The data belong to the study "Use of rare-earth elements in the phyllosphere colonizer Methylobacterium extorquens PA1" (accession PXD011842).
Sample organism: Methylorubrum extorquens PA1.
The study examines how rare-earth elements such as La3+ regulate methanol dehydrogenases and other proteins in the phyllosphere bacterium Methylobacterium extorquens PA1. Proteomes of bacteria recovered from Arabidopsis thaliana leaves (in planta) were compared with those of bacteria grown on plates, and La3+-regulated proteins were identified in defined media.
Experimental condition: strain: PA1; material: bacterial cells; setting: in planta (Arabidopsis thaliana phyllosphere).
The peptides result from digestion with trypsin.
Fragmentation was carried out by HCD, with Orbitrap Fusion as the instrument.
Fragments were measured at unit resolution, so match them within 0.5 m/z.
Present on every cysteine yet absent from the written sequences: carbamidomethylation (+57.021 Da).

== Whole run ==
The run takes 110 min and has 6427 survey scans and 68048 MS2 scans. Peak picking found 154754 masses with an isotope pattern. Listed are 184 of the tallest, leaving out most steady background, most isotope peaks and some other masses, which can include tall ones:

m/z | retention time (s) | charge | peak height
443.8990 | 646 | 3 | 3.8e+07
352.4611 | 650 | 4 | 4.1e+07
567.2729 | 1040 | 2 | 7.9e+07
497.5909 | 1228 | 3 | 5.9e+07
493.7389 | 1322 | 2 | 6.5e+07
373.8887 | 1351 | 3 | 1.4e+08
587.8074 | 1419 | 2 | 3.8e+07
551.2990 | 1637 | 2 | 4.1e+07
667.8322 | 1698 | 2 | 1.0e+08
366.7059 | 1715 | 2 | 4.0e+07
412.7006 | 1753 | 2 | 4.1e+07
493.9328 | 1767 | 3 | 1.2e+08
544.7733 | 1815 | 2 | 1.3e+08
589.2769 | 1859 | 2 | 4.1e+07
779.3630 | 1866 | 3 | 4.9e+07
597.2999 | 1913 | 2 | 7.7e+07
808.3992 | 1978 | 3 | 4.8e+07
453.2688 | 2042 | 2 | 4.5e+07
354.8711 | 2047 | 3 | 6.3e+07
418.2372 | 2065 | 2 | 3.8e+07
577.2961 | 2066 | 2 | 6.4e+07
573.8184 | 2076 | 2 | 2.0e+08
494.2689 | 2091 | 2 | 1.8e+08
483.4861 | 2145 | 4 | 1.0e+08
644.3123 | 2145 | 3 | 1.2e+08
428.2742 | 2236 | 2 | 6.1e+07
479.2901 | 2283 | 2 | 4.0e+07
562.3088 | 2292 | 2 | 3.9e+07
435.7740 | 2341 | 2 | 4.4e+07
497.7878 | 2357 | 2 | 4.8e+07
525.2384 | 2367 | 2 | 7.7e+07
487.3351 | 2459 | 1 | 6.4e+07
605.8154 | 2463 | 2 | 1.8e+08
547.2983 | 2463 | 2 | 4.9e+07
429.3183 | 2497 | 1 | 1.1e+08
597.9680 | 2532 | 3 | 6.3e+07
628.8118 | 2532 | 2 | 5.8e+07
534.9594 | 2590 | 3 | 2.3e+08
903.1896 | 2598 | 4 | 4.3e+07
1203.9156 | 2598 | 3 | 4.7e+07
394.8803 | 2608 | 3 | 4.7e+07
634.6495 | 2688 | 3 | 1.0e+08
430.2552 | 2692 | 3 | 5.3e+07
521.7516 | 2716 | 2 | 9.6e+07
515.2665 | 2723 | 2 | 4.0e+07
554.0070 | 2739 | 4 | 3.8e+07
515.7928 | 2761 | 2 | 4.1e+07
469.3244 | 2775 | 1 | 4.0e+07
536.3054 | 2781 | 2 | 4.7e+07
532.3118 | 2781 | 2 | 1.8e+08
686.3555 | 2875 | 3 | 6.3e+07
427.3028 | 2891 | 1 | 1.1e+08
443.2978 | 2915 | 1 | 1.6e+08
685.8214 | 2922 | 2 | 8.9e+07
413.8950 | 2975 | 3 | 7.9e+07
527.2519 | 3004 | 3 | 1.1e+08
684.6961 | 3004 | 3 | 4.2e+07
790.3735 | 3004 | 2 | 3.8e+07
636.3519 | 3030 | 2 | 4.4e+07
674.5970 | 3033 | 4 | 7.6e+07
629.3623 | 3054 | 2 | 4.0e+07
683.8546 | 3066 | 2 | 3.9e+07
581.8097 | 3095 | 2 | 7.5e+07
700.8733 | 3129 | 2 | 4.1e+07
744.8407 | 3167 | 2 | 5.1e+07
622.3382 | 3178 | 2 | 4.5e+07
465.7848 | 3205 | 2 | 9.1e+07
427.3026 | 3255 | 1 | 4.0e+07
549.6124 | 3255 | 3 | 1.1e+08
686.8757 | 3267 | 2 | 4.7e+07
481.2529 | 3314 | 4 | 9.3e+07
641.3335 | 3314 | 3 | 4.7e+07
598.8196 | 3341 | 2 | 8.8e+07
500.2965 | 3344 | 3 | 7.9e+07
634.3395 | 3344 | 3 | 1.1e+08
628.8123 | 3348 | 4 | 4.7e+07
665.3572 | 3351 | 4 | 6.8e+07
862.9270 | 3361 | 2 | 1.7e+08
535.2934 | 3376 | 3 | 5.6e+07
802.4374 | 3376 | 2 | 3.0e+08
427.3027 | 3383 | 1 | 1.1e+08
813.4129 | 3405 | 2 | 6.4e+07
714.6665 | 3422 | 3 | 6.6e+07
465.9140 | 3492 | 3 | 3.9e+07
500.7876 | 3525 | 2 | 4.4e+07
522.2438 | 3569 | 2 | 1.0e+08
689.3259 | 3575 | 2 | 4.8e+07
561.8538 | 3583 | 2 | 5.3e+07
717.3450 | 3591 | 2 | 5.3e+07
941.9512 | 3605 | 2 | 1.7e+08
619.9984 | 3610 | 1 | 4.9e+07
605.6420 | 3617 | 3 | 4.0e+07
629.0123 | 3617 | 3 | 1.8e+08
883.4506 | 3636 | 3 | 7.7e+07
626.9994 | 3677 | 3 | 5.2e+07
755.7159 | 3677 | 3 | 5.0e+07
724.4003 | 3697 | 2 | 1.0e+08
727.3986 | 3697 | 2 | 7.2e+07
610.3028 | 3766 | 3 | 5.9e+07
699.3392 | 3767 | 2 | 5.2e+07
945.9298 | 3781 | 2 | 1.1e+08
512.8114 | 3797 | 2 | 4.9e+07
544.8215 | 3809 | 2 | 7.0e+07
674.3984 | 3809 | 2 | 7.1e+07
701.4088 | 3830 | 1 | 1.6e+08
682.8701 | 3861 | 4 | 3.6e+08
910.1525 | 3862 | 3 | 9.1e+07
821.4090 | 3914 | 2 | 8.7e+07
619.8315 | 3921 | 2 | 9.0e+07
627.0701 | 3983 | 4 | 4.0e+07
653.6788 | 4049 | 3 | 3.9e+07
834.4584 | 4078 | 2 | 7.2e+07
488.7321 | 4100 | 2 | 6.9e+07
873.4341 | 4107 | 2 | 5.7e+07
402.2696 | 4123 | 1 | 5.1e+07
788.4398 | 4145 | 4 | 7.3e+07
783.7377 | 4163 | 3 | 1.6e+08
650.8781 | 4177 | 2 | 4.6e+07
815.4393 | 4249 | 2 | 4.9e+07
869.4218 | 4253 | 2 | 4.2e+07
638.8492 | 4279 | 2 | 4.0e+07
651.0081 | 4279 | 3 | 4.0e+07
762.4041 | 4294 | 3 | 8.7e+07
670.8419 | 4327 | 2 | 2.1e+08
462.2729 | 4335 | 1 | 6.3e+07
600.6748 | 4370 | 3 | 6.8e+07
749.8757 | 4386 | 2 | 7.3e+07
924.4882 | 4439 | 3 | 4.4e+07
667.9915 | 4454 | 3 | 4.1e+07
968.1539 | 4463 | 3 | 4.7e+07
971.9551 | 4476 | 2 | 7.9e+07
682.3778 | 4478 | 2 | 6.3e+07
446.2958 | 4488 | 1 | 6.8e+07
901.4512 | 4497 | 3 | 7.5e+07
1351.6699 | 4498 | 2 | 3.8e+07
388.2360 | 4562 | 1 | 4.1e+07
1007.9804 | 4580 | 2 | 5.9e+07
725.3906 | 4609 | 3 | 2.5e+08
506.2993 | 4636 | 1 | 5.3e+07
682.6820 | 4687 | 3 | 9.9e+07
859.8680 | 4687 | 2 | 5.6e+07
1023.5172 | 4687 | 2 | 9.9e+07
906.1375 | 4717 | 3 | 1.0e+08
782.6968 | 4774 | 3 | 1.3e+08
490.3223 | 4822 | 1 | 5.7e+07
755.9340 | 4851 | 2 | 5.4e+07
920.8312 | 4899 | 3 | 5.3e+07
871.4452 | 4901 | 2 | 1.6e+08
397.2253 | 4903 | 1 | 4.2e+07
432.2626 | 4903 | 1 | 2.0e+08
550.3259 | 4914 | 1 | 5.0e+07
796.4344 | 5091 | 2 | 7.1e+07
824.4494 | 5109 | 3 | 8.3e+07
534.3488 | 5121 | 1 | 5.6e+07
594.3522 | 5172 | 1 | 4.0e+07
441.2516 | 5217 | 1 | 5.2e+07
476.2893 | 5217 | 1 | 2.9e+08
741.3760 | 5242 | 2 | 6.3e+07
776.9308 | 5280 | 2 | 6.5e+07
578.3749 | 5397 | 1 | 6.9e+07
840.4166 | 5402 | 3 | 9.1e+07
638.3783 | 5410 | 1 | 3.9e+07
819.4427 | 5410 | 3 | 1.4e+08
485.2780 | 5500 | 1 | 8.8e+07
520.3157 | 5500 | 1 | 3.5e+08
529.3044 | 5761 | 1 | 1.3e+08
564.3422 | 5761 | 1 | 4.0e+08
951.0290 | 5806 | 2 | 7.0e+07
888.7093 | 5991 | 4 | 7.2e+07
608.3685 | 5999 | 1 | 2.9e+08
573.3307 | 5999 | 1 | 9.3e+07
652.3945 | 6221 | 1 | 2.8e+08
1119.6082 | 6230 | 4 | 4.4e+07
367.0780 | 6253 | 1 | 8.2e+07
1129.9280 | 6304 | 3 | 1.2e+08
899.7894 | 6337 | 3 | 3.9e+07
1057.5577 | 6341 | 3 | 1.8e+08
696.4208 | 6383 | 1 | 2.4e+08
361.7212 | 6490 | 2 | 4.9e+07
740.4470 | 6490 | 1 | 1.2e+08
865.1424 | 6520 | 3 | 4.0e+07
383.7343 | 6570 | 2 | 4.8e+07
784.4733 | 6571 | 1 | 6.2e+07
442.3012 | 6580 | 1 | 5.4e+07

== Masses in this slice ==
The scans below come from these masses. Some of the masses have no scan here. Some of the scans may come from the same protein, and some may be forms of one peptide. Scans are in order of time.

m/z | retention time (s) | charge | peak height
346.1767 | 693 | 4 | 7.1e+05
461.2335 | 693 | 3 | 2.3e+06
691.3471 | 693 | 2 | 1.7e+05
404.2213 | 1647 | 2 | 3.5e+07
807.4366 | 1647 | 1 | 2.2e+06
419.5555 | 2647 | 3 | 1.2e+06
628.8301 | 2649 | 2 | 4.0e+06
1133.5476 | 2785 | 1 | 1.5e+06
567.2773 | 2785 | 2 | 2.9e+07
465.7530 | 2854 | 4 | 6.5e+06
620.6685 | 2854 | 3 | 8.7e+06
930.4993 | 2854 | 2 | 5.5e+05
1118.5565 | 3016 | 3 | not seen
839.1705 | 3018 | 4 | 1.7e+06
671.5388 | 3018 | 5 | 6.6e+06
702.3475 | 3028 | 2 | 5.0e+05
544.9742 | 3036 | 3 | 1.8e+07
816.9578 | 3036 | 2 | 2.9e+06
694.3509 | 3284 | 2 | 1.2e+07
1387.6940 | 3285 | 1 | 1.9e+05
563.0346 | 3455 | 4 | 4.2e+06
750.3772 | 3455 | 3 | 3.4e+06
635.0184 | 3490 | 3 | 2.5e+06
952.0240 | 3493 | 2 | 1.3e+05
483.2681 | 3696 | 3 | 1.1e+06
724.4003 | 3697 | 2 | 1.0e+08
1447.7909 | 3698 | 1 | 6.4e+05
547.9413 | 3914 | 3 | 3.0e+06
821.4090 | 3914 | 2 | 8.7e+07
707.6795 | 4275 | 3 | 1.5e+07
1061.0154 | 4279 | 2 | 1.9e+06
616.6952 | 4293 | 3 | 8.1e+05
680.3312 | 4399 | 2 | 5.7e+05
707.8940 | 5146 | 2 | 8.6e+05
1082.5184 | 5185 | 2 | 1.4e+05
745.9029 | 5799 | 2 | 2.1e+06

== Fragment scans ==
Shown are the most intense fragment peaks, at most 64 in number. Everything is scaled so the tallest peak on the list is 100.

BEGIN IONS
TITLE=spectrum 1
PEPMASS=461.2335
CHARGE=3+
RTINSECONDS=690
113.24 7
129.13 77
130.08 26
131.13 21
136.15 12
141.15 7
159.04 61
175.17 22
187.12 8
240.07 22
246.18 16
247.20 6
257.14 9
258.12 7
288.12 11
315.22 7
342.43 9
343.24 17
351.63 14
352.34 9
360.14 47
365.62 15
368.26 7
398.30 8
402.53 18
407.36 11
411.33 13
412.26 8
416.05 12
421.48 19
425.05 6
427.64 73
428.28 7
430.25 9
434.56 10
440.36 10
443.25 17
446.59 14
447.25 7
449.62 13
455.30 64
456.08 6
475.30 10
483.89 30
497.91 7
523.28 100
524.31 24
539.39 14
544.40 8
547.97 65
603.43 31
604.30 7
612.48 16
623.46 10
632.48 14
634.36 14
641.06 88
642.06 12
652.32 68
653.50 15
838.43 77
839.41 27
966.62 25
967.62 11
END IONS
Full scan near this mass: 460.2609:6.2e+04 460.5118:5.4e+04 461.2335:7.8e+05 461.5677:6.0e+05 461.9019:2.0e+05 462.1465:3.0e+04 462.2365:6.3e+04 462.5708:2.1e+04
Ions assigned: 523.28 y4, 641.06 y10^2+, 838.43 y6, 427.64 y10^3+, 652.32 y5, 547.97 y8^2+, 455.30 prec-H2O^3+, 360.14 y3, 603.43 y9-H2O^2+, 483.89 y7^2+, 839.41 y6 isotope, 966.62 y7, 524.31 y4 isotope, 175.17 y1, 343.24 y3-NH3, 612.48 y9^2+, 246.18 y2, 365.62 b6^2+ or y8^3+, 653.50 y5 isotope, 634.36 y5-H2O, 136.15 Y immonium, 288.12 b3, 967.62 y7 isotope, 430.25 b7^2+, 398.30 b4-H2O, 544.40 b5, 141.15 b2-H2O
Match: TGEKKWEYNAR
ID confidence: 0.99
Other possibilities: none
Source protein: Dehydrogenase (BK022_18175, A0A1S1P2Q2, Methylorubrum extorquens)

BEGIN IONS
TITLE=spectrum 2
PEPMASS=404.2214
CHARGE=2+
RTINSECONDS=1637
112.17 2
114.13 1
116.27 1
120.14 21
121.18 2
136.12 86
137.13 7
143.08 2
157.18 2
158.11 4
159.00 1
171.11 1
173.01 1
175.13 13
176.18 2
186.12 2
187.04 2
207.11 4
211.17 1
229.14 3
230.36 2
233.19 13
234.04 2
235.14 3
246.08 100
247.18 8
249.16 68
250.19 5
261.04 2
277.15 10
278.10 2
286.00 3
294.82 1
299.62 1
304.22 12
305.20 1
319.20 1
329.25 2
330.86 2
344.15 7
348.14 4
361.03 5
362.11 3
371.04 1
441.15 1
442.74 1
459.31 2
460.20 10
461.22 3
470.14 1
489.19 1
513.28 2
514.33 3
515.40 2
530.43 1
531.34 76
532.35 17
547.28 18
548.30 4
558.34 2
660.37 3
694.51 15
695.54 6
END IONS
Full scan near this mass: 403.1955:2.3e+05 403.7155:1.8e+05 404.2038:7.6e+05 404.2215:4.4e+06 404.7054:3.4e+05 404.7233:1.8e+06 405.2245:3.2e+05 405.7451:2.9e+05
Ions assigned: 246.08 y2, 136.12 Y immonium, 531.34 y5, 249.16 a2, 532.35 y5 isotope, 694.51 y6, 175.13 y1, 277.15 b2, 460.20 y4, 344.15 y3-NH3, 695.54 y6 isotope, 361.03 y3, 158.11 y1-NH3, 348.14 b3, 229.14 y2-NH3, 514.33 y5-NH3, 461.22 y4 isotope, 513.28 y5-H2O
Match: LYAVDAR
ID confidence: 0.95
Other possibilities: none
Source protein: Dehydrogenase (BK022_18175, A0A1S1P2Q2, Methylorubrum extorquens)

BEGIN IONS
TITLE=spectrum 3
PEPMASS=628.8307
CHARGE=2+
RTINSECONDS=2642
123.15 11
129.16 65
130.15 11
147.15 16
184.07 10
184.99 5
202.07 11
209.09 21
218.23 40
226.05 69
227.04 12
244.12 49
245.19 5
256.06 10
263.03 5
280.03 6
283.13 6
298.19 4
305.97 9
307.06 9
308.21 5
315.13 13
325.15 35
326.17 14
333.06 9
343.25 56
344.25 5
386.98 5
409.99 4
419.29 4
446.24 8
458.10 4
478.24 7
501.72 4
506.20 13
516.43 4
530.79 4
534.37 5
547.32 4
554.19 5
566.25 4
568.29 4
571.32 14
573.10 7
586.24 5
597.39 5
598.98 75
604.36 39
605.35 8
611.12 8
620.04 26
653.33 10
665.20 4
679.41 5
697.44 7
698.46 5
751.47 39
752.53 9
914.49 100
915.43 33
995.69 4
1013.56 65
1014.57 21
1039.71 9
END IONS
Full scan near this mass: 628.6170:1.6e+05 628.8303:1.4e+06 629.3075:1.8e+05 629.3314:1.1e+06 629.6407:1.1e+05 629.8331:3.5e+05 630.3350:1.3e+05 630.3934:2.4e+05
Ions assigned: 914.49 y8, 1013.56 y9, 129.16 y1-H2O, 343.25 b3, 244.12 b2, 218.23 y2, 751.47 y7, 604.36 y6, 325.15 b3-H2O, 915.43 y8 isotope, 620.04 prec-H2O^2+, 1014.57 y9 isotope, 147.15 y1, 571.32 y10^2+, 315.13 y3-H2O or a3, 506.20 b4, 653.33 b5, 752.53 y7 isotope, 333.06 y3, 605.35 y6 isotope, 446.24 y4, 478.24 a4, 547.32 y5, 995.69 y9-H2O
Match: DKVYFGTLDAK
ID confidence: 0.99
Other possibilities: none
Source protein: Dehydrogenase (BK022_18175, A0A1S1P2Q2, Methylorubrum extorquens)

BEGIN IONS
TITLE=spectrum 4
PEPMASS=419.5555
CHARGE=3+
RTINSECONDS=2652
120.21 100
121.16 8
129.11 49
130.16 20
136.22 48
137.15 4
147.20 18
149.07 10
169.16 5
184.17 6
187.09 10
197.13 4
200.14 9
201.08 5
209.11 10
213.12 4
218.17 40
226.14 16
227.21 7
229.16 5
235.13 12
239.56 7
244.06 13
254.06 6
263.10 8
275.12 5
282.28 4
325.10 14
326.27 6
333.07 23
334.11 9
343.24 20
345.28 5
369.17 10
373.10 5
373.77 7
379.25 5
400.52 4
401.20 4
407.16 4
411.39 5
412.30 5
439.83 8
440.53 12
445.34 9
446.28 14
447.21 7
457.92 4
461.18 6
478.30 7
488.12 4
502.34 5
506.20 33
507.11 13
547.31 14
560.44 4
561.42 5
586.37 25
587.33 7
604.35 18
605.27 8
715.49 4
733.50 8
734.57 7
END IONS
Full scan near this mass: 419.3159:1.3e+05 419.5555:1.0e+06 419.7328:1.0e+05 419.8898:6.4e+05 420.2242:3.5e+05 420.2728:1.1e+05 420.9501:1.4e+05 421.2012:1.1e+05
The same neutral mass as scan 3, in a different charge state and at about the same time. Recurring here: that scan's b3, b4, y1, y2, y3, y4, y5 and y6.
Ions assigned: 120.21 F immonium, 129.11 y1-H2O, 136.22 Y immonium, 218.17 y2, 506.20 b4, 586.37 y6-H2O, 333.07 y3, 343.24 b3, 604.35 y6, 147.20 y1, 226.14 b2-H2O, 446.28 y4, 325.10 b3-H2O, 547.31 y5, 244.06 b2, 507.11 b4 isotope, 200.14 y2-H2O, 605.27 y6 isotope, 457.92 y8^2+
Match: DKVYFGTLDAK
ID confidence: 0.99
Other possibilities: none
Source protein: Dehydrogenase (BK022_18175, A0A1S1P2Q2, Methylorubrum extorquens)

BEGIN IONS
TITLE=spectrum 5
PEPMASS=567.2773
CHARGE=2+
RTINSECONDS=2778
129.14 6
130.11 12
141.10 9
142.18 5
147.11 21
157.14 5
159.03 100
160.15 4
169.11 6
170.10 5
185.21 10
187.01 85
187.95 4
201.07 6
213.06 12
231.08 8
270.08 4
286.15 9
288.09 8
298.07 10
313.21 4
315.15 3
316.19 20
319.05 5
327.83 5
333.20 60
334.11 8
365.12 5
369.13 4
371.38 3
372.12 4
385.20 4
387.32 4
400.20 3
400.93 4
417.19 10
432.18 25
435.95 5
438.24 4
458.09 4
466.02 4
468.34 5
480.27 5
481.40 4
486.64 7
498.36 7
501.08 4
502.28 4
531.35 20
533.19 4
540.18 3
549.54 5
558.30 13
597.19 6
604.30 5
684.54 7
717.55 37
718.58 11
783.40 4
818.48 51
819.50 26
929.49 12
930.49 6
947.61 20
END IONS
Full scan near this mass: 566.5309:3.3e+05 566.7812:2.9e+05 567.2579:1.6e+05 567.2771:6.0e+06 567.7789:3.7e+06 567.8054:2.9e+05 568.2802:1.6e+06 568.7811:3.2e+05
Ions assigned: 187.01 b2, 333.20 y2, 818.48 y7, 717.55 y6, 819.50 y7 isotope, 432.18 y3, 147.11 y1, 531.35 y4, 947.61 y8, 316.19 b3 or y2-NH3, 558.30 prec-H2O^2+, 929.49 y8-H2O, 130.11 y1-NH3, 718.58 y6 isotope, 417.19 b4, 298.07 b3-H2O, 288.09 a3, 169.11 b2-H2O, 129.14 y1-H2O, 783.40 b8-H2O, 315.15 y2-H2O
Match: DAETGEVVWK
ID confidence: 0.99
Other possibilities: none
Source protein: Dehydrogenase (BK022_18175, A0A1S1P2Q2, Methylorubrum extorquens)

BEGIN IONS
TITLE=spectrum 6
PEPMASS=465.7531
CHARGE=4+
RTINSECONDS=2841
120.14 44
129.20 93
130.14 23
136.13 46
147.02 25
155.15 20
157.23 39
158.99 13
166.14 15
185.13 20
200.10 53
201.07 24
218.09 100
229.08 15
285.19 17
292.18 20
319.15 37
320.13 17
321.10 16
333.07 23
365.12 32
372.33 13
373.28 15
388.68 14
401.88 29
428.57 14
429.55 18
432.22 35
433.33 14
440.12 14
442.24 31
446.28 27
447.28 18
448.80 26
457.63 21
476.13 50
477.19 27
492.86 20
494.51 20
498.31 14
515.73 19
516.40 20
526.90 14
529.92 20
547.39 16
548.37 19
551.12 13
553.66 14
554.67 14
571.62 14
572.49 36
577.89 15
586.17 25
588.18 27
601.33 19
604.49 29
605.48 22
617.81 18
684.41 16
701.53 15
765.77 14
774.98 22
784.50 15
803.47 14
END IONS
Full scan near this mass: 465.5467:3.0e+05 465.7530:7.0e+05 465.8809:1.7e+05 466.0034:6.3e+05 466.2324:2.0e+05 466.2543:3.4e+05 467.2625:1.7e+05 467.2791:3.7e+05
Against scan 3, this peptide measures about 603.34 Da heavier. Recurring here: that scan's y1, y2, y3, y4, y5 and y10^2+.
Ions assigned: 218.09 y2, 129.20 b2, 200.10 b3, 476.13 b5, 136.13 Y immonium, 120.14 F immonium, 604.49 b6 or y6, 446.28 y4, 147.02 y1, 333.07 y3, 547.39 y5, 571.62 y10^2+
Match: GAALYKDKVYFGTLDAK
ID confidence: 0.99
Other possibilities: none
Source protein: Dehydrogenase (BK022_18175, A0A1S1P2Q2, Methylorubrum extorquens)

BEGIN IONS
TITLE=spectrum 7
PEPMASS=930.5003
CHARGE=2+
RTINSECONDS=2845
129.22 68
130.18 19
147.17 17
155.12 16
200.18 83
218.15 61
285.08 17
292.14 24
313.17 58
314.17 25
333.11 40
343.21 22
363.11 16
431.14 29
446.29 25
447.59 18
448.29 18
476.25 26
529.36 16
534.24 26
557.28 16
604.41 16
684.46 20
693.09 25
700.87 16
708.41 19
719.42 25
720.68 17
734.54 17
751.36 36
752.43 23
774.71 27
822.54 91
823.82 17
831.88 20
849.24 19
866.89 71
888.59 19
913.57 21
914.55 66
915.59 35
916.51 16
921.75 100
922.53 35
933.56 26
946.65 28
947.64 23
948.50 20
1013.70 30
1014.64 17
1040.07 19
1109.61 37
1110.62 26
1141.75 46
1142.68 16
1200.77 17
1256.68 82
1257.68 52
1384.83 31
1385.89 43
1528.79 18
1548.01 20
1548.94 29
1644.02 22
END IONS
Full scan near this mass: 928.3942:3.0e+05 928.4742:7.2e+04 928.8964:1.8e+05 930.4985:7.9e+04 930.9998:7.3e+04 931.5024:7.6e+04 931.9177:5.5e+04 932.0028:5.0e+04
The same neutral mass as scan 6, at another charge and at about the same time. Recurring here: that scan's b3, b5, y1, y2, y3 and y4.
Ions assigned: 921.75 prec-H2O^2+, 200.18 b3, 1256.68 y11, 866.89 y15^2+, 129.22 b2 or y1-H2O, 914.55 y8, 218.15 y2, 313.17 b4, 1257.68 y11 isotope, 1141.75 y10, 333.11 y3, 1109.61 b10, 751.36 y7, 915.59 y8 isotope, 1384.83 y12, 1013.70 y9, 946.65 b9, 774.71 y13^2+, 1110.62 b10 isotope, 476.25 b5, 446.29 y4, 693.09 y12^2+, 719.42 b7, 752.43 y7 isotope, 1548.01 y13, 448.29 a5, 285.08 a4, 734.54 y7-NH3, 147.17 y1, 1014.64 y9 isotope, 1142.68 y10 isotope, 529.36 y5-H2O, 604.41 b6 or y6
Match: GAALYKDKVYFGTLDAK
ID confidence: 0.99
Other possibilities: none
Source protein: Dehydrogenase (BK022_18175, A0A1S1P2Q2, Methylorubrum extorquens)

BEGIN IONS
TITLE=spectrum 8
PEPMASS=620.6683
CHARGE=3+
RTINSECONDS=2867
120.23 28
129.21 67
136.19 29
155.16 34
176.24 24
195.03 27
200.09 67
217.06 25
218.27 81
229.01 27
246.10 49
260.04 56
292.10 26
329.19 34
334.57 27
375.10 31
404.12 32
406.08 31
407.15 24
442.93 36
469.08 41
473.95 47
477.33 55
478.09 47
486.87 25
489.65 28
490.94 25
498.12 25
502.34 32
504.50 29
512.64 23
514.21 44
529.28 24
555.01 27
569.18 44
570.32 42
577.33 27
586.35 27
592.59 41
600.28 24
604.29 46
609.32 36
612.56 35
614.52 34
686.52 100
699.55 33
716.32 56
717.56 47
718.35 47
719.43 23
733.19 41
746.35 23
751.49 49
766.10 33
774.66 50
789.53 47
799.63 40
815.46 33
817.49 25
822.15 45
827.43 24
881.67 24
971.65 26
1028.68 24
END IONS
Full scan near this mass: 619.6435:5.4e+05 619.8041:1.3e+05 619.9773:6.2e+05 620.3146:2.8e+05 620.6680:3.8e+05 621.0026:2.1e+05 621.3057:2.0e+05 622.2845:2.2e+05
The same neutral mass as scan 7, at another charge and at about the same time. Shared peaks include scan 7's b3, y2, y7 and y13^2+.
Ions assigned: 218.27 y2, 200.09 b3, 129.21 b2 or y1-H2O, 774.66 y13^2+, 751.49 y7, 473.95 b9^2+, 604.29 y6 or b6, 822.15 b15^2+, 136.19 Y immonium, 120.23 F immonium, 586.35 b6-H2O or y6-H2O, 529.28 y5-H2O
Match: GAALYKDKVYFGTLDAK
ID confidence: 0.99
Other possibilities: none
Source protein: Dehydrogenase (BK022_18175, A0A1S1P2Q2, Methylorubrum extorquens)

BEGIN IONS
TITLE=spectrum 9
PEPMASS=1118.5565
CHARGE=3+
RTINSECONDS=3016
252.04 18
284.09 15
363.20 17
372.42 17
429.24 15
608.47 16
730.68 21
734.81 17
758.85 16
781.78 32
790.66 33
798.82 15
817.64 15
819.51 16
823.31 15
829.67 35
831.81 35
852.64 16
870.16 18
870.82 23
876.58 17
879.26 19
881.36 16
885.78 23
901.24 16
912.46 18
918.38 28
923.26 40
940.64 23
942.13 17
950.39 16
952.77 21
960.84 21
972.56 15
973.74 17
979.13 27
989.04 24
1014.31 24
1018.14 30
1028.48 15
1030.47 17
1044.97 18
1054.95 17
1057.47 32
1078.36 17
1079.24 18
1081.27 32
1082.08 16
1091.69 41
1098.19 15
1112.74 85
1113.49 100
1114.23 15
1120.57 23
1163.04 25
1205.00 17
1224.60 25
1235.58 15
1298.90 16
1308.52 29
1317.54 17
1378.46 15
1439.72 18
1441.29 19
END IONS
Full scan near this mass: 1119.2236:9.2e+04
Ions assigned: 1112.74 prec-H2O^3+, 1018.14 b18^2+, 1224.60 b22^2+, 1120.57 y21^2+, 952.77 b17^2+, 1439.72 a13, 1317.54 b24^2+ or y24-H2O^2+, 823.31 y16^2+
Match: DAETGEVVWKRPVIEGHMGELNGKPSTMTGK
ID confidence: 0.40
Other possibilities: none
Source protein: Dehydrogenase (BK022_18175, A0A1S1P2Q2, Methylorubrum extorquens), if the peptide is right

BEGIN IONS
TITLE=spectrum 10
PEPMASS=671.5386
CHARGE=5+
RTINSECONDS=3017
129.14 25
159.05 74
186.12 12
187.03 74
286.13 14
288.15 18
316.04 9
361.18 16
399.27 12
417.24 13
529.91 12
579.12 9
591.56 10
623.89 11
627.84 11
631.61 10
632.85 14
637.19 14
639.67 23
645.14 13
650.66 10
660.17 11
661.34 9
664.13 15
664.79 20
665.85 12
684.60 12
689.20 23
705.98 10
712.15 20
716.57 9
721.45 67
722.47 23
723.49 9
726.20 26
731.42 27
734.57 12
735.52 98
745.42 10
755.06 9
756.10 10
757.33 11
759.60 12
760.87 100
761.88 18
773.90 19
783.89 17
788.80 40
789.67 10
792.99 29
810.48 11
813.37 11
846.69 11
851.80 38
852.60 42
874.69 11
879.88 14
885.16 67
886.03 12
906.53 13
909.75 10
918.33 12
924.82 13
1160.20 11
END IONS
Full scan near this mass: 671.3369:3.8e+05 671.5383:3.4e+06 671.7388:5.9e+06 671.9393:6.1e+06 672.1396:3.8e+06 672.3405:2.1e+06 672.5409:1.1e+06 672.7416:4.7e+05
Ions assigned: 187.03 b2, 159.05 W immonium, 721.45 y7, 885.16 y24^3+, 851.80 y23^3+, 129.14 y1-H2O, 722.47 y7 isotope, 288.15 a3 or y3-NH3, 361.18 y7^2+, 417.24 b4, 906.53 y9, 186.12 y2-H2O, 734.57 b13^2+, 316.04 b3
Match: DAETGEVVWKRPVIEGHMGELNGKPSTMTGK
ID confidence: 0.99
Other possibilities: none
Source protein: Dehydrogenase (BK022_18175, A0A1S1P2Q2, Methylorubrum extorquens)

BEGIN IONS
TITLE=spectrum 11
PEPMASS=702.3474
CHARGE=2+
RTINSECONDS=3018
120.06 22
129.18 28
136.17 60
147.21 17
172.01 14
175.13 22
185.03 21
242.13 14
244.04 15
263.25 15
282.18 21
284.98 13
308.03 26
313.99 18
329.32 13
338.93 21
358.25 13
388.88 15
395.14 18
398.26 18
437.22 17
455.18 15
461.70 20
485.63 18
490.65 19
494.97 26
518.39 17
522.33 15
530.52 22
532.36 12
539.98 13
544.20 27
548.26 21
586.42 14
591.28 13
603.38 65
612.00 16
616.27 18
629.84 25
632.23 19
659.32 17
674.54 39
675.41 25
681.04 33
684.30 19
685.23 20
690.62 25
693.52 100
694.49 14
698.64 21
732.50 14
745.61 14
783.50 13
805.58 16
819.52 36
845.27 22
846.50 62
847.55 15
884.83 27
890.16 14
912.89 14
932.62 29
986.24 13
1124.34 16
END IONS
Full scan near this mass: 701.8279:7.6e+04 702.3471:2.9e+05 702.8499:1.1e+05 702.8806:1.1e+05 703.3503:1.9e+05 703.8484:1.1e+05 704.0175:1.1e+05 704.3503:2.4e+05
Ions assigned: 693.52 prec-H2O^2+, 603.38 y5, 846.50 y8, 136.17 Y immonium, 674.54 y6, 129.18 y1-H2O, 308.03 b3, 395.14 b4, 147.21 y1, 659.32 b6, 847.55 y8 isotope, 745.61 y7, 586.42 y5-NH3
Match: SGYSYTAAPM[+15.9949]IVK
ID confidence: 0.99
Other possibilities: none
Source protein: Dehydrogenase (BK022_18175, A0A1S1P2Q2, Methylorubrum extorquens)

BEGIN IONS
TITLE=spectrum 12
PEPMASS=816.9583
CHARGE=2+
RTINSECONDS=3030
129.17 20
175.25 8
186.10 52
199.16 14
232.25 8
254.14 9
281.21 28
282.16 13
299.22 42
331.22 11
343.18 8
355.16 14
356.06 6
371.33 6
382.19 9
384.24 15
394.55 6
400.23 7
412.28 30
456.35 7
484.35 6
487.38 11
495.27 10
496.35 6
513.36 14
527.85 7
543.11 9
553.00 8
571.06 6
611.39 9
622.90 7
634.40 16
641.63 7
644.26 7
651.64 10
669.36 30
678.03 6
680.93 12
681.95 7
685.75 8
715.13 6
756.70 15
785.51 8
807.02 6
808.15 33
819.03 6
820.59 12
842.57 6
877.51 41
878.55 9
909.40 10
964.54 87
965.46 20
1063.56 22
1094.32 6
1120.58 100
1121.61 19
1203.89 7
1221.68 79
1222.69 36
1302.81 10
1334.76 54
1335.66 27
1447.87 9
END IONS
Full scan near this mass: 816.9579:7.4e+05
Ions assigned: 1120.58 y12, 964.54 y10, 1221.68 y13, 1334.76 y14, 186.10 b2, 299.22 b3, 877.51 y9, 1222.69 y13 isotope, 808.15 prec-H2O^2+, 669.36 b7, 412.28 b4, 281.21 b3-H2O, 1335.66 y14 isotope, 1063.56 y11, 965.46 y10 isotope, 1121.61 y12 isotope, 634.40 y6, 384.24 a4, 513.36 b5, 820.59 y8, 331.22 y3, 487.38 y5, 1302.81 b14, 495.27 b5-H2O, 611.39 y13^2+, 1447.87 y15, 878.55 y9 isotope, 785.51 a9, 232.25 y2, 175.25 y1, 842.57 a10
Match: GKIITGVSGGEFGVVGR
ID confidence: 0.99
Other possibilities: none
Source protein: Dehydrogenase (BK022_18175, A0A1S1P2Q2, Methylorubrum extorquens)

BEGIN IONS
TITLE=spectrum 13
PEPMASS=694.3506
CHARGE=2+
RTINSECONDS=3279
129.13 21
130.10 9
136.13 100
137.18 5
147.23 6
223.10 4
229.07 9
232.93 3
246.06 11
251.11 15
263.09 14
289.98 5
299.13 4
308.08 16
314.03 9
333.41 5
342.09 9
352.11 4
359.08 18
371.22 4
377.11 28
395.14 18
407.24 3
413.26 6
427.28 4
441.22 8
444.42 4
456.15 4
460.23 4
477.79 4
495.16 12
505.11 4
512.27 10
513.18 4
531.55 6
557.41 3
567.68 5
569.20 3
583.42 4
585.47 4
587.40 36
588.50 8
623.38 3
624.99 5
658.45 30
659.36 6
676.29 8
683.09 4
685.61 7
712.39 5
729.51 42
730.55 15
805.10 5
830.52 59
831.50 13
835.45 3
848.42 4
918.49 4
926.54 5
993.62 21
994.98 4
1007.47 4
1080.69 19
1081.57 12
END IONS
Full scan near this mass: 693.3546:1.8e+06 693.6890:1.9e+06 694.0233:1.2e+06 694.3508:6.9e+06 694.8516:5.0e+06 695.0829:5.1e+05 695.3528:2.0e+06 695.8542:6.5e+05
Against scan 11, this peptide measures about 15.99 Da lighter. Shared peaks include scan 11's b3, b4 and y1. Moved by the same mass: scan 11's y5 to 587.40, y6 to 658.45, y7 to 729.51, y8 to 830.52.
Ions assigned: 136.13 Y immonium, 830.52 y8, 729.51 y7, 587.40 y5, 658.45 y6, 377.11 b4-H2O, 129.13 y1-H2O, 993.62 y9, 1080.69 y10, 359.08 y3, 395.14 b4, 308.08 b3, 730.55 y7 isotope, 831.50 y8 isotope, 1081.57 y10 isotope, 246.06 y2, 229.07 y2-NH3, 588.50 y5 isotope, 147.23 y1
Match: SGYSYTAAPMIVK
ID confidence: 0.99
Other possibilities: none
Source protein: Dehydrogenase (BK022_18175, A0A1S1P2Q2, Methylorubrum extorquens)

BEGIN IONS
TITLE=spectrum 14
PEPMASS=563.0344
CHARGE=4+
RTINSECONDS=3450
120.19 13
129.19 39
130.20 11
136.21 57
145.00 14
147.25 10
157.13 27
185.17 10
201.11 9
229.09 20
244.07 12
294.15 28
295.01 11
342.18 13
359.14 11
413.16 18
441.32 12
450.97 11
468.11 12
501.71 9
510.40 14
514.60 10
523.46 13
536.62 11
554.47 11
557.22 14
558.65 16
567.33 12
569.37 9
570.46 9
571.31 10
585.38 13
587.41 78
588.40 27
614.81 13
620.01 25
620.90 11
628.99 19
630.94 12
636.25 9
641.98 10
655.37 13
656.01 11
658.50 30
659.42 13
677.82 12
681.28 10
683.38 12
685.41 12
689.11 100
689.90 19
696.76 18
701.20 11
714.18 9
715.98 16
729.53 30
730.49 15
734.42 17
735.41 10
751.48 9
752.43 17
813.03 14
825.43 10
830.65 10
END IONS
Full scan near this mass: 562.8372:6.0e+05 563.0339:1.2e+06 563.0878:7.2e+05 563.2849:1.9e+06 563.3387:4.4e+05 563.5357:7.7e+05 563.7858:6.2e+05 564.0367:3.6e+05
Relative to scan 13, the neutral mass is about 861.42 Da heavier. The peaks in common include scan 13's y1, y5, y6, y7 and y8.
Ions assigned: 587.41 y5, 136.21 Y immonium, 129.19 y1-H2O, 729.53 y7, 658.50 y6, 588.40 y5 isotope, 628.99 b11^2+, 734.42 b6, 730.49 y7 isotope, 585.38 b10^2+, 120.19 F immonium, 659.42 y6 isotope, 830.65 y8, 147.25 y1, 735.41 b6 isotope, 569.37 b5-H2O or y5-H2O
Match: KDIDDFKSGYSYTAAPMIVK
ID confidence: 0.99
Other possibilities: none
Source protein: Dehydrogenase (BK022_18175, A0A1S1P2Q2, Methylorubrum extorquens)

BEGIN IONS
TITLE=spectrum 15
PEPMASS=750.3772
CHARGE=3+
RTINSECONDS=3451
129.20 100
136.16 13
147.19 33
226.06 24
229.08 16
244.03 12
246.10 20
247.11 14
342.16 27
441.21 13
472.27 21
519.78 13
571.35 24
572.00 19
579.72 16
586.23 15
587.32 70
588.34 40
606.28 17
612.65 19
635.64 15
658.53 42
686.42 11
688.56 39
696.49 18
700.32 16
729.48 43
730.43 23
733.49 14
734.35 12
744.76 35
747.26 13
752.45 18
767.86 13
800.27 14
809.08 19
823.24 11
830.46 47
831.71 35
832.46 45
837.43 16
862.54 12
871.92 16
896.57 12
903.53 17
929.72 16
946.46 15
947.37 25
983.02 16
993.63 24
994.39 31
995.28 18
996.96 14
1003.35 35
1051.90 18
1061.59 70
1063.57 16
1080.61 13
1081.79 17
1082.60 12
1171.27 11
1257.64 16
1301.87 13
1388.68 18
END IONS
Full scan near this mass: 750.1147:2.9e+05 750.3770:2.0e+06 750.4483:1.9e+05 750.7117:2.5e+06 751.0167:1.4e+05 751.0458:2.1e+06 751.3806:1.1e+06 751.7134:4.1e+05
Same neutral mass as scan 14, in a different charge state and at about the same time. Shared peaks include that scan's y1, y6, y7 and y8.
Ions assigned: 129.20 y1-H2O, 587.32 y5 or b5, 830.46 y8, 729.48 y7, 658.53 y6, 831.71 b15^2+ or y15^2+, 1003.35 y18^2+, 744.76 prec-H2O^3+, 147.19 y1, 947.37 y17^2+, 993.63 y9, 226.06 b2-H2O, 730.43 y7 isotope, 472.27 b4, 246.10 y2, 1080.61 y10, 136.16 Y immonium, 244.03 b2, 862.54 b7
Match: KDIDDFKSGYSYTAAPMIVK
ID confidence: 0.99
Other possibilities: none
Source protein: Dehydrogenase (BK022_18175, A0A1S1P2Q2, Methylorubrum extorquens)

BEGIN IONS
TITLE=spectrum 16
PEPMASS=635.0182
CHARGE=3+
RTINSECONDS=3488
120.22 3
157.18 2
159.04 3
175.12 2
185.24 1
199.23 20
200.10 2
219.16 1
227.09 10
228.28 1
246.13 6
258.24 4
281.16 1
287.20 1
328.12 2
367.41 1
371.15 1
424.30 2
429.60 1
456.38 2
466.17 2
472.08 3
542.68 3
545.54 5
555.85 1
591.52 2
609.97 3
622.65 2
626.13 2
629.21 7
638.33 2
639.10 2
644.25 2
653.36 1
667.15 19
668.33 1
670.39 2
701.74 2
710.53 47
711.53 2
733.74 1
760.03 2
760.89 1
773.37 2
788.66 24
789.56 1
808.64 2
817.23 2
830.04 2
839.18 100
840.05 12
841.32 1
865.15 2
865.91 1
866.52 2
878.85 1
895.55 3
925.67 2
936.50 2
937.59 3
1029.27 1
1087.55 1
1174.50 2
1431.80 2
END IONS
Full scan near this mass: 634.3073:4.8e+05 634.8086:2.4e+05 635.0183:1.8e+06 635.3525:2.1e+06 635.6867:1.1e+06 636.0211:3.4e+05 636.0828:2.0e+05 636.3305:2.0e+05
Ions assigned: 839.18 y17^2+, 710.53 y14^2+, 788.66 y16^2+, 199.23 a2, 667.15 y13^2+, 227.09 b2, 246.13 y2, 545.54 y10^2+, 609.97 y11^2+, 895.55 y18^2+, 120.22 F immonium, 670.39 y6-NH3, 638.33 y12^2+, 466.17 b5-H2O
Match: IITGVSGGEFGVVGRVEAR
ID confidence: 0.99
Other possibilities: none
Source protein: Dehydrogenase (BK022_18175, A0A1S1P2Q2, Methylorubrum extorquens)

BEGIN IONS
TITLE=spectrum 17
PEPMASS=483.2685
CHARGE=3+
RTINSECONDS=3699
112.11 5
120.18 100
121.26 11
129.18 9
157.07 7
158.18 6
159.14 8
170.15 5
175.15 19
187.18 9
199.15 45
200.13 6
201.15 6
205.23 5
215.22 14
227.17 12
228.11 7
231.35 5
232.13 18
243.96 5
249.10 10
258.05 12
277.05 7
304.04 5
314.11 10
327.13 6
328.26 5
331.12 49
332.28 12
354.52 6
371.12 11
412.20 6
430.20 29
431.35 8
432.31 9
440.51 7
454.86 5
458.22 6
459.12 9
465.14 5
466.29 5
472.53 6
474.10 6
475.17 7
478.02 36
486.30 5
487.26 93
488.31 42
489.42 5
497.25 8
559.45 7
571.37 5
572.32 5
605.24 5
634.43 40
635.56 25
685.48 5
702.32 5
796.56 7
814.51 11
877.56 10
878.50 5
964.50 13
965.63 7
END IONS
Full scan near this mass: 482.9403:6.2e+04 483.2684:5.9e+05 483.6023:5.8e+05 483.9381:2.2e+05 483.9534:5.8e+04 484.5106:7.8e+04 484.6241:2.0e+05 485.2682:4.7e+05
Against scan 12, this peptide measures about 185.12 Da lighter. Recurring here: scan 12's y1, y2, y3, y5, y6, y9 and y10. Moved by the same mass: scan 12's b4 to 227.17 (b2 here).
Ions assigned: 120.18 F immonium, 487.26 y5, 331.12 y3, 199.15 a2, 634.43 y6, 430.20 y4, 175.15 y1, 232.13 y2, 964.50 y10, 227.17 b2, 814.51 b9, 877.56 y9, 431.35 y4 isotope, 559.45 b12^2+, 157.07 y1-H2O, 965.63 y10 isotope, 466.29 b5-H2O, 571.37 b6, 878.50 y9 isotope, 685.48 b8
Match: IITGVSGGEFGVVGR
ID confidence: 0.99
Other possibilities: none
Source protein: Dehydrogenase (BK022_18175, A0A1S1P2Q2, Methylorubrum extorquens)

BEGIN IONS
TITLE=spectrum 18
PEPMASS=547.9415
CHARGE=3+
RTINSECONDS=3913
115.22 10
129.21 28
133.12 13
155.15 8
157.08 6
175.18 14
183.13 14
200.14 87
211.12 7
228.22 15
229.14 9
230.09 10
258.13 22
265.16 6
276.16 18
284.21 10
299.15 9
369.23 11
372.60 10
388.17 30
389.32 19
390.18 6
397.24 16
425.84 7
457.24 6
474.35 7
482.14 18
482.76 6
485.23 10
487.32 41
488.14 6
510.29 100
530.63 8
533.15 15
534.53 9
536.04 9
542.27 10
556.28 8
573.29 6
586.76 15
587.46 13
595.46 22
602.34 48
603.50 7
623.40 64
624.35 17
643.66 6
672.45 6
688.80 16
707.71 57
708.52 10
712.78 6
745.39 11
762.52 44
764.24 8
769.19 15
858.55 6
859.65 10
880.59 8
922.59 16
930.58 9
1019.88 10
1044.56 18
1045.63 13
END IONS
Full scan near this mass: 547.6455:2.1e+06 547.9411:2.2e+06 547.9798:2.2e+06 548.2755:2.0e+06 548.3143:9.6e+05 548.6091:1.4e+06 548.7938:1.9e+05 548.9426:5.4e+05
Ions assigned: 510.29 b5 or y8^2+, 623.40 b6 or y10^2+, 602.34 y5, 762.52 y6, 487.32 y4, 388.17 y3, 397.24 b4, 183.13 a2, 175.18 y1, 745.39 y6-NH3, 369.23 a4, 542.27 prec-H2O^3+, 880.59 b8, 603.50 y5 isotope, 211.12 b2, 488.14 y4 isotope, 157.08 y1-H2O
Match: LPEGILPCCDVVNR
ID confidence: 0.99
Other possibilities: none
Source protein: Dehydrogenase (BK022_18175, A0A1S1P2Q2, Methylorubrum extorquens)

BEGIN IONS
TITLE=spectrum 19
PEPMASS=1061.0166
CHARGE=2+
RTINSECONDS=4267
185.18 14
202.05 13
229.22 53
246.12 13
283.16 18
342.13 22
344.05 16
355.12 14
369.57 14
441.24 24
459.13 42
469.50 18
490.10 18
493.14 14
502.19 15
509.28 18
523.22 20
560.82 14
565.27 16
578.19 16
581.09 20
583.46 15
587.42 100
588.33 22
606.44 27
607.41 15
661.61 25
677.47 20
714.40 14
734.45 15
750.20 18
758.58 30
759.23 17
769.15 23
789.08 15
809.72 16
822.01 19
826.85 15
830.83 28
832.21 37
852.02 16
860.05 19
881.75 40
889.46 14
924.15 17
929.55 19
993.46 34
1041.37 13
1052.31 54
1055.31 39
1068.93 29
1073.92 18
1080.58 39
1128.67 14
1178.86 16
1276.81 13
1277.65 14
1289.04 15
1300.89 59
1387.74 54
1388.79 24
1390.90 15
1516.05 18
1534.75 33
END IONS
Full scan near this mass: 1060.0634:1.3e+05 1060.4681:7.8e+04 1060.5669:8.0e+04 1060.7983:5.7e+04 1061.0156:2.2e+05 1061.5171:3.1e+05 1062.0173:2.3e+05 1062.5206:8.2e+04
Against scan 15, the neutral mass is about 128.09 Da lighter. The peaks in common include scan 15's y2, y9 and y10. Shifted by that mass: scan 15's b4 to 344.05 (b3 here), b7 to 734.45 (b6 here).
Ions assigned: 587.42 y5, 1300.89 y12, 1052.31 prec-H2O^2+, 1387.74 y13, 229.22 b2, 459.13 b4, 1080.58 y10, 832.21 y15^2+, 993.46 y9, 1534.75 b14, 758.58 y14^2+, 606.44 b5, 441.24 b4-H2O, 1388.79 y13 isotope, 1516.05 y14, 344.05 b3, 578.19 a5, 734.45 b6, 1128.67 b10, 889.46 y16^2+, 246.12 y2, 1041.37 b9
Match: DIDDFKSGYSYTAAPMIVK
ID confidence: 0.99
Other possibilities: none
Source protein: Dehydrogenase (BK022_18175, A0A1S1P2Q2, Methylorubrum extorquens)

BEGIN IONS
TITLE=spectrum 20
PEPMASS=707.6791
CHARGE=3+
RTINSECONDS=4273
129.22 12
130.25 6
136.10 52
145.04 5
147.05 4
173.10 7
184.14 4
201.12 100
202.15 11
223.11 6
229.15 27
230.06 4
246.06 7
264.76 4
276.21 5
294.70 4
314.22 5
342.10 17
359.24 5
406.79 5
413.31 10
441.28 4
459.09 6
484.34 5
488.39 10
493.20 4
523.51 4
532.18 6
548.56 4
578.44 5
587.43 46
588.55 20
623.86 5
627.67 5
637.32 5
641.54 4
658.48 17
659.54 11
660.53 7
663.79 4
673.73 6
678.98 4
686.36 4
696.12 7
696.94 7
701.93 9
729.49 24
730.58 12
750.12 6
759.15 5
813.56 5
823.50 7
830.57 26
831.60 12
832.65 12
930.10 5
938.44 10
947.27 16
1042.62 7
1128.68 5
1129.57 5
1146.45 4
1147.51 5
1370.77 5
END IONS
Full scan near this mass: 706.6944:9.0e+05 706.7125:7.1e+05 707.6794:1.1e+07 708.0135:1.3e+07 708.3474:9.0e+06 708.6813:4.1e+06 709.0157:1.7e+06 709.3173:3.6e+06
The same neutral mass as scan 19, in a different charge state and at about the same time. Recurring here: that scan's b2, b4, b10 and y5.
Ions assigned: 201.12 a2, 136.10 Y immonium, 587.43 y5, 229.15 b2, 830.57 y8, 729.49 y7, 588.55 y5 isotope, 658.48 y6, 947.27 y17^2+, 730.58 y7 isotope, 831.60 y8 isotope, 129.22 y1-H2O, 488.39 y9-H2O^2+, 938.44 b17^2+, 701.93 prec-H2O^3+, 459.09 b4, 359.24 y3, 1370.77 y13-NH3, 1128.68 b10, 813.56 y8-NH3, 637.32 b11-H2O^2+, 441.28 b4-H2O, 147.05 y1
Match: DIDDFKSGYSYTAAPMIVK
ID confidence: 0.99
Other possibilities: none
Source protein: Dehydrogenase (BK022_18175, A0A1S1P2Q2, Methylorubrum extorquens)

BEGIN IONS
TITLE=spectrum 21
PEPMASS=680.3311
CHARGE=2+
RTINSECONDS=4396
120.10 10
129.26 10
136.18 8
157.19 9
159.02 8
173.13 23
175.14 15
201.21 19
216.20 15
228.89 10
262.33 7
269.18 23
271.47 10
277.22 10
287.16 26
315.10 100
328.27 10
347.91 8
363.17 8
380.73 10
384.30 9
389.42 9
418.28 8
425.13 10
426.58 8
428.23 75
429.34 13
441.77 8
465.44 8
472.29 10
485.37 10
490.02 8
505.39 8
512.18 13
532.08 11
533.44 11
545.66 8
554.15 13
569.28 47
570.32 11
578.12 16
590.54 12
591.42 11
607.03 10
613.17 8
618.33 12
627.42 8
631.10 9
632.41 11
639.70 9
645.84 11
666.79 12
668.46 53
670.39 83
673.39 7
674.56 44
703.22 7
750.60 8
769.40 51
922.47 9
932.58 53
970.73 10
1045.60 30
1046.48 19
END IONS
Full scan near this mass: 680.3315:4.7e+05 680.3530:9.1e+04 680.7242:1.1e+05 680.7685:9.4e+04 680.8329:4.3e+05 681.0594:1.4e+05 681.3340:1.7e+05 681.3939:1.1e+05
Ions assigned: 315.10 b3, 670.39 y6, 428.23 b4, 932.58 y8, 769.40 y7, 569.28 y5, 1045.60 y9, 287.16 a3, 1046.48 y9 isotope, 216.20 b2, 175.14 y1, 512.18 y4, 429.34 b4 isotope, 570.32 y5 isotope, 425.13 y3, 157.19 y1-H2O, 159.02 b1, 136.18 Y immonium, 262.33 y2, 673.39 b6-NH3
Match: [+43.0058]-DGVLYVTGSYSR
ID confidence: 0.90
Other possibilities: none
Source protein: Dehydrogenase (BK022_18175, A0A1S1P2Q2, Methylorubrum extorquens)

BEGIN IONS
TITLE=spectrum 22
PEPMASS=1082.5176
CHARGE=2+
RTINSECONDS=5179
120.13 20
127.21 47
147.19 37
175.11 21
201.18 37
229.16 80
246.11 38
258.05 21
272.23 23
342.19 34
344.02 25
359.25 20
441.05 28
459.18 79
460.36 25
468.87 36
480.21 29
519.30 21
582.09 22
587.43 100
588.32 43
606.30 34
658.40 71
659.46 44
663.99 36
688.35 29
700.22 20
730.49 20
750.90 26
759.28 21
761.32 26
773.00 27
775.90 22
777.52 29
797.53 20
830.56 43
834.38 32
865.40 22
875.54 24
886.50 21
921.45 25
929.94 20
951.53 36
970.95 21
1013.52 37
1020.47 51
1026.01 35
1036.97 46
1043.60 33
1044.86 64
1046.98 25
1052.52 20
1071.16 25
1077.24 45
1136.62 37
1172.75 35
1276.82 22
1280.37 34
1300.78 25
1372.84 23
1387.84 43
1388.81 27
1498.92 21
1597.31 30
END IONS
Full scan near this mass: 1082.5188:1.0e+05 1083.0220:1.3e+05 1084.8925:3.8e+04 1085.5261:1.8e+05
Ions assigned: -
Match: unidentified

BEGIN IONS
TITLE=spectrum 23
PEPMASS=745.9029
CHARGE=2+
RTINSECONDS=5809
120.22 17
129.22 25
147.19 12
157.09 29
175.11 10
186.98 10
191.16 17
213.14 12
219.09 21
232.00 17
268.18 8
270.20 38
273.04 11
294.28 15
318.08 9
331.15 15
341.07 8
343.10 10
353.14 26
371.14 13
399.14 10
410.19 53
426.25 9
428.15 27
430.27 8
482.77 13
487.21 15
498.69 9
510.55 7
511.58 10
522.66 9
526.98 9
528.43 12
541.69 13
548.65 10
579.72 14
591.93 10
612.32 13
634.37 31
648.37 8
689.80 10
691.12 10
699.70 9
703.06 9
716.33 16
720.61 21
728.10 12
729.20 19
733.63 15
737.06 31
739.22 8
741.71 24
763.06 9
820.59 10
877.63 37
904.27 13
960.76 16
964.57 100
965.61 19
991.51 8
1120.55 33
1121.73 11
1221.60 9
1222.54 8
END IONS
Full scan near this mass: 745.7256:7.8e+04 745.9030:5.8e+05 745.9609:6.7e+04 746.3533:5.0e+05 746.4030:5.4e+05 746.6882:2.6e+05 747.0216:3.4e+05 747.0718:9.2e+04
Against scan 17, this peptide measures about 43.01 Da heavier. Recurring here: scan 17's y1, y2, y3, y4, y5, y6, y9 and y10. Shifted by that mass: that scan's b2 to 270.20.
Ions assigned: 964.57 y10, 410.19 b4-H2O, 270.20 b2, 877.63 y9, 1120.55 y12, 737.06 prec-H2O^2+, 634.37 y6, 157.09 b1, 428.15 b4, 353.14 b3-H2O, 129.22 a1, 965.61 y10 isotope, 232.00 y2, 120.22 F immonium, 487.21 y5, 331.15 y3, 482.77 y10^2+, 371.14 b3, 1121.73 y12 isotope, 820.59 y8, 343.10 a3, 175.11 y1, 1221.60 y13, 430.27 y4, 1222.54 y13 isotope
Match: [+43.0058]-IITGVSGGEFGVVGR
ID confidence: 0.85
Other possibilities: none
Source protein: Dehydrogenase (BK022_18175, A0A1S1P2Q2, Methylorubrum extorquens)

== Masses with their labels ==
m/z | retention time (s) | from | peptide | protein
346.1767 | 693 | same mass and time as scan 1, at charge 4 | TGEKKWEYNAR | Dehydrogenase (A0A1S1P2Q2)
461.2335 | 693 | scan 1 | TGEKKWEYNAR | Dehydrogenase (A0A1S1P2Q2)
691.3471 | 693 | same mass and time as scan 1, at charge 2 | TGEKKWEYNAR | Dehydrogenase (A0A1S1P2Q2)
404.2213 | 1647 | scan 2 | LYAVDAR | Dehydrogenase (A0A1S1P2Q2)
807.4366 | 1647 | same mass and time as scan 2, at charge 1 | LYAVDAR | Dehydrogenase (A0A1S1P2Q2)
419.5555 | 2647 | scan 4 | DKVYFGTLDAK | Dehydrogenase (A0A1S1P2Q2)
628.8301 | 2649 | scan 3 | DKVYFGTLDAK | Dehydrogenase (A0A1S1P2Q2)
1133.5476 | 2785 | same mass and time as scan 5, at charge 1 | DAETGEVVWK | Dehydrogenase (A0A1S1P2Q2)
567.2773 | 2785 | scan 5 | DAETGEVVWK | Dehydrogenase (A0A1S1P2Q2)
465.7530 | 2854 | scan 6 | GAALYKDKVYFGTLDAK | Dehydrogenase (A0A1S1P2Q2)
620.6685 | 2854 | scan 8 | GAALYKDKVYFGTLDAK | Dehydrogenase (A0A1S1P2Q2)
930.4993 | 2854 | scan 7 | GAALYKDKVYFGTLDAK | Dehydrogenase (A0A1S1P2Q2)
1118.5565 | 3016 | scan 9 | DAETGEVVWKRPVIEGHMGELNGKPSTMTGK (only a guess) | Dehydrogenase (A0A1S1P2Q2), if the peptide is right
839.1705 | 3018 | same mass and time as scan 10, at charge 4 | DAETGEVVWKRPVIEGHMGELNGKPSTMTGK | Dehydrogenase (A0A1S1P2Q2)
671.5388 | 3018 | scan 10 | DAETGEVVWKRPVIEGHMGELNGKPSTMTGK | Dehydrogenase (A0A1S1P2Q2)
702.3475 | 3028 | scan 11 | SGYSYTAAPM[+15.9949]IVK | Dehydrogenase (A0A1S1P2Q2)
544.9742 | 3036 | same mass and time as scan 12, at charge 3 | GKIITGVSGGEFGVVGR | Dehydrogenase (A0A1S1P2Q2)
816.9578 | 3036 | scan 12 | GKIITGVSGGEFGVVGR | Dehydrogenase (A0A1S1P2Q2)
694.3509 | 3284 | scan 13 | SGYSYTAAPMIVK | Dehydrogenase (A0A1S1P2Q2)
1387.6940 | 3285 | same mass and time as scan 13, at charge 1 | SGYSYTAAPMIVK | Dehydrogenase (A0A1S1P2Q2)
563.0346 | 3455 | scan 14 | KDIDDFKSGYSYTAAPMIVK | Dehydrogenase (A0A1S1P2Q2)
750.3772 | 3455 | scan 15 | KDIDDFKSGYSYTAAPMIVK | Dehydrogenase (A0A1S1P2Q2)
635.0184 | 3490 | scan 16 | IITGVSGGEFGVVGRVEAR | Dehydrogenase (A0A1S1P2Q2)
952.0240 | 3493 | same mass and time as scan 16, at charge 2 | IITGVSGGEFGVVGRVEAR | Dehydrogenase (A0A1S1P2Q2)
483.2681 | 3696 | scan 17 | IITGVSGGEFGVVGR | Dehydrogenase (A0A1S1P2Q2)
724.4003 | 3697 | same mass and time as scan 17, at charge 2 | IITGVSGGEFGVVGR | Dehydrogenase (A0A1S1P2Q2)
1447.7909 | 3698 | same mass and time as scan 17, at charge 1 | IITGVSGGEFGVVGR | Dehydrogenase (A0A1S1P2Q2)
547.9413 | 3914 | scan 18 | LPEGILPCCDVVNR | Dehydrogenase (A0A1S1P2Q2)
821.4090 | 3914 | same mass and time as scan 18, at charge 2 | LPEGILPCCDVVNR | Dehydrogenase (A0A1S1P2Q2)
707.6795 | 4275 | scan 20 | DIDDFKSGYSYTAAPMIVK | Dehydrogenase (A0A1S1P2Q2)
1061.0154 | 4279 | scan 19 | DIDDFKSGYSYTAAPMIVK | Dehydrogenase (A0A1S1P2Q2)
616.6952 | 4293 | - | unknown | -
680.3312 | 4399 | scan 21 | [+43.0058]-DGVLYVTGSYSR | Dehydrogenase (A0A1S1P2Q2)
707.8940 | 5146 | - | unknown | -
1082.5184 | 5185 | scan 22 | unknown | -
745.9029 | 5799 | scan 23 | [+43.0058]-IITGVSGGEFGVVGR | Dehydrogenase (A0A1S1P2Q2)

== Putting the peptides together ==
- Scans 1, 2, 3, 4, 5, 6, 7, 8, 10, 11, 12, 13, 14, 15, 16, 17, 18, 19, 20, 21 and 23: 14 peptides of Dehydrogenase (BK022_18175, A0A1S1P2Q2, Methylorubrum extorquens). These scans cover residues 93-153 and 168-239 of its 587 residues. Scan 9 may belong here too.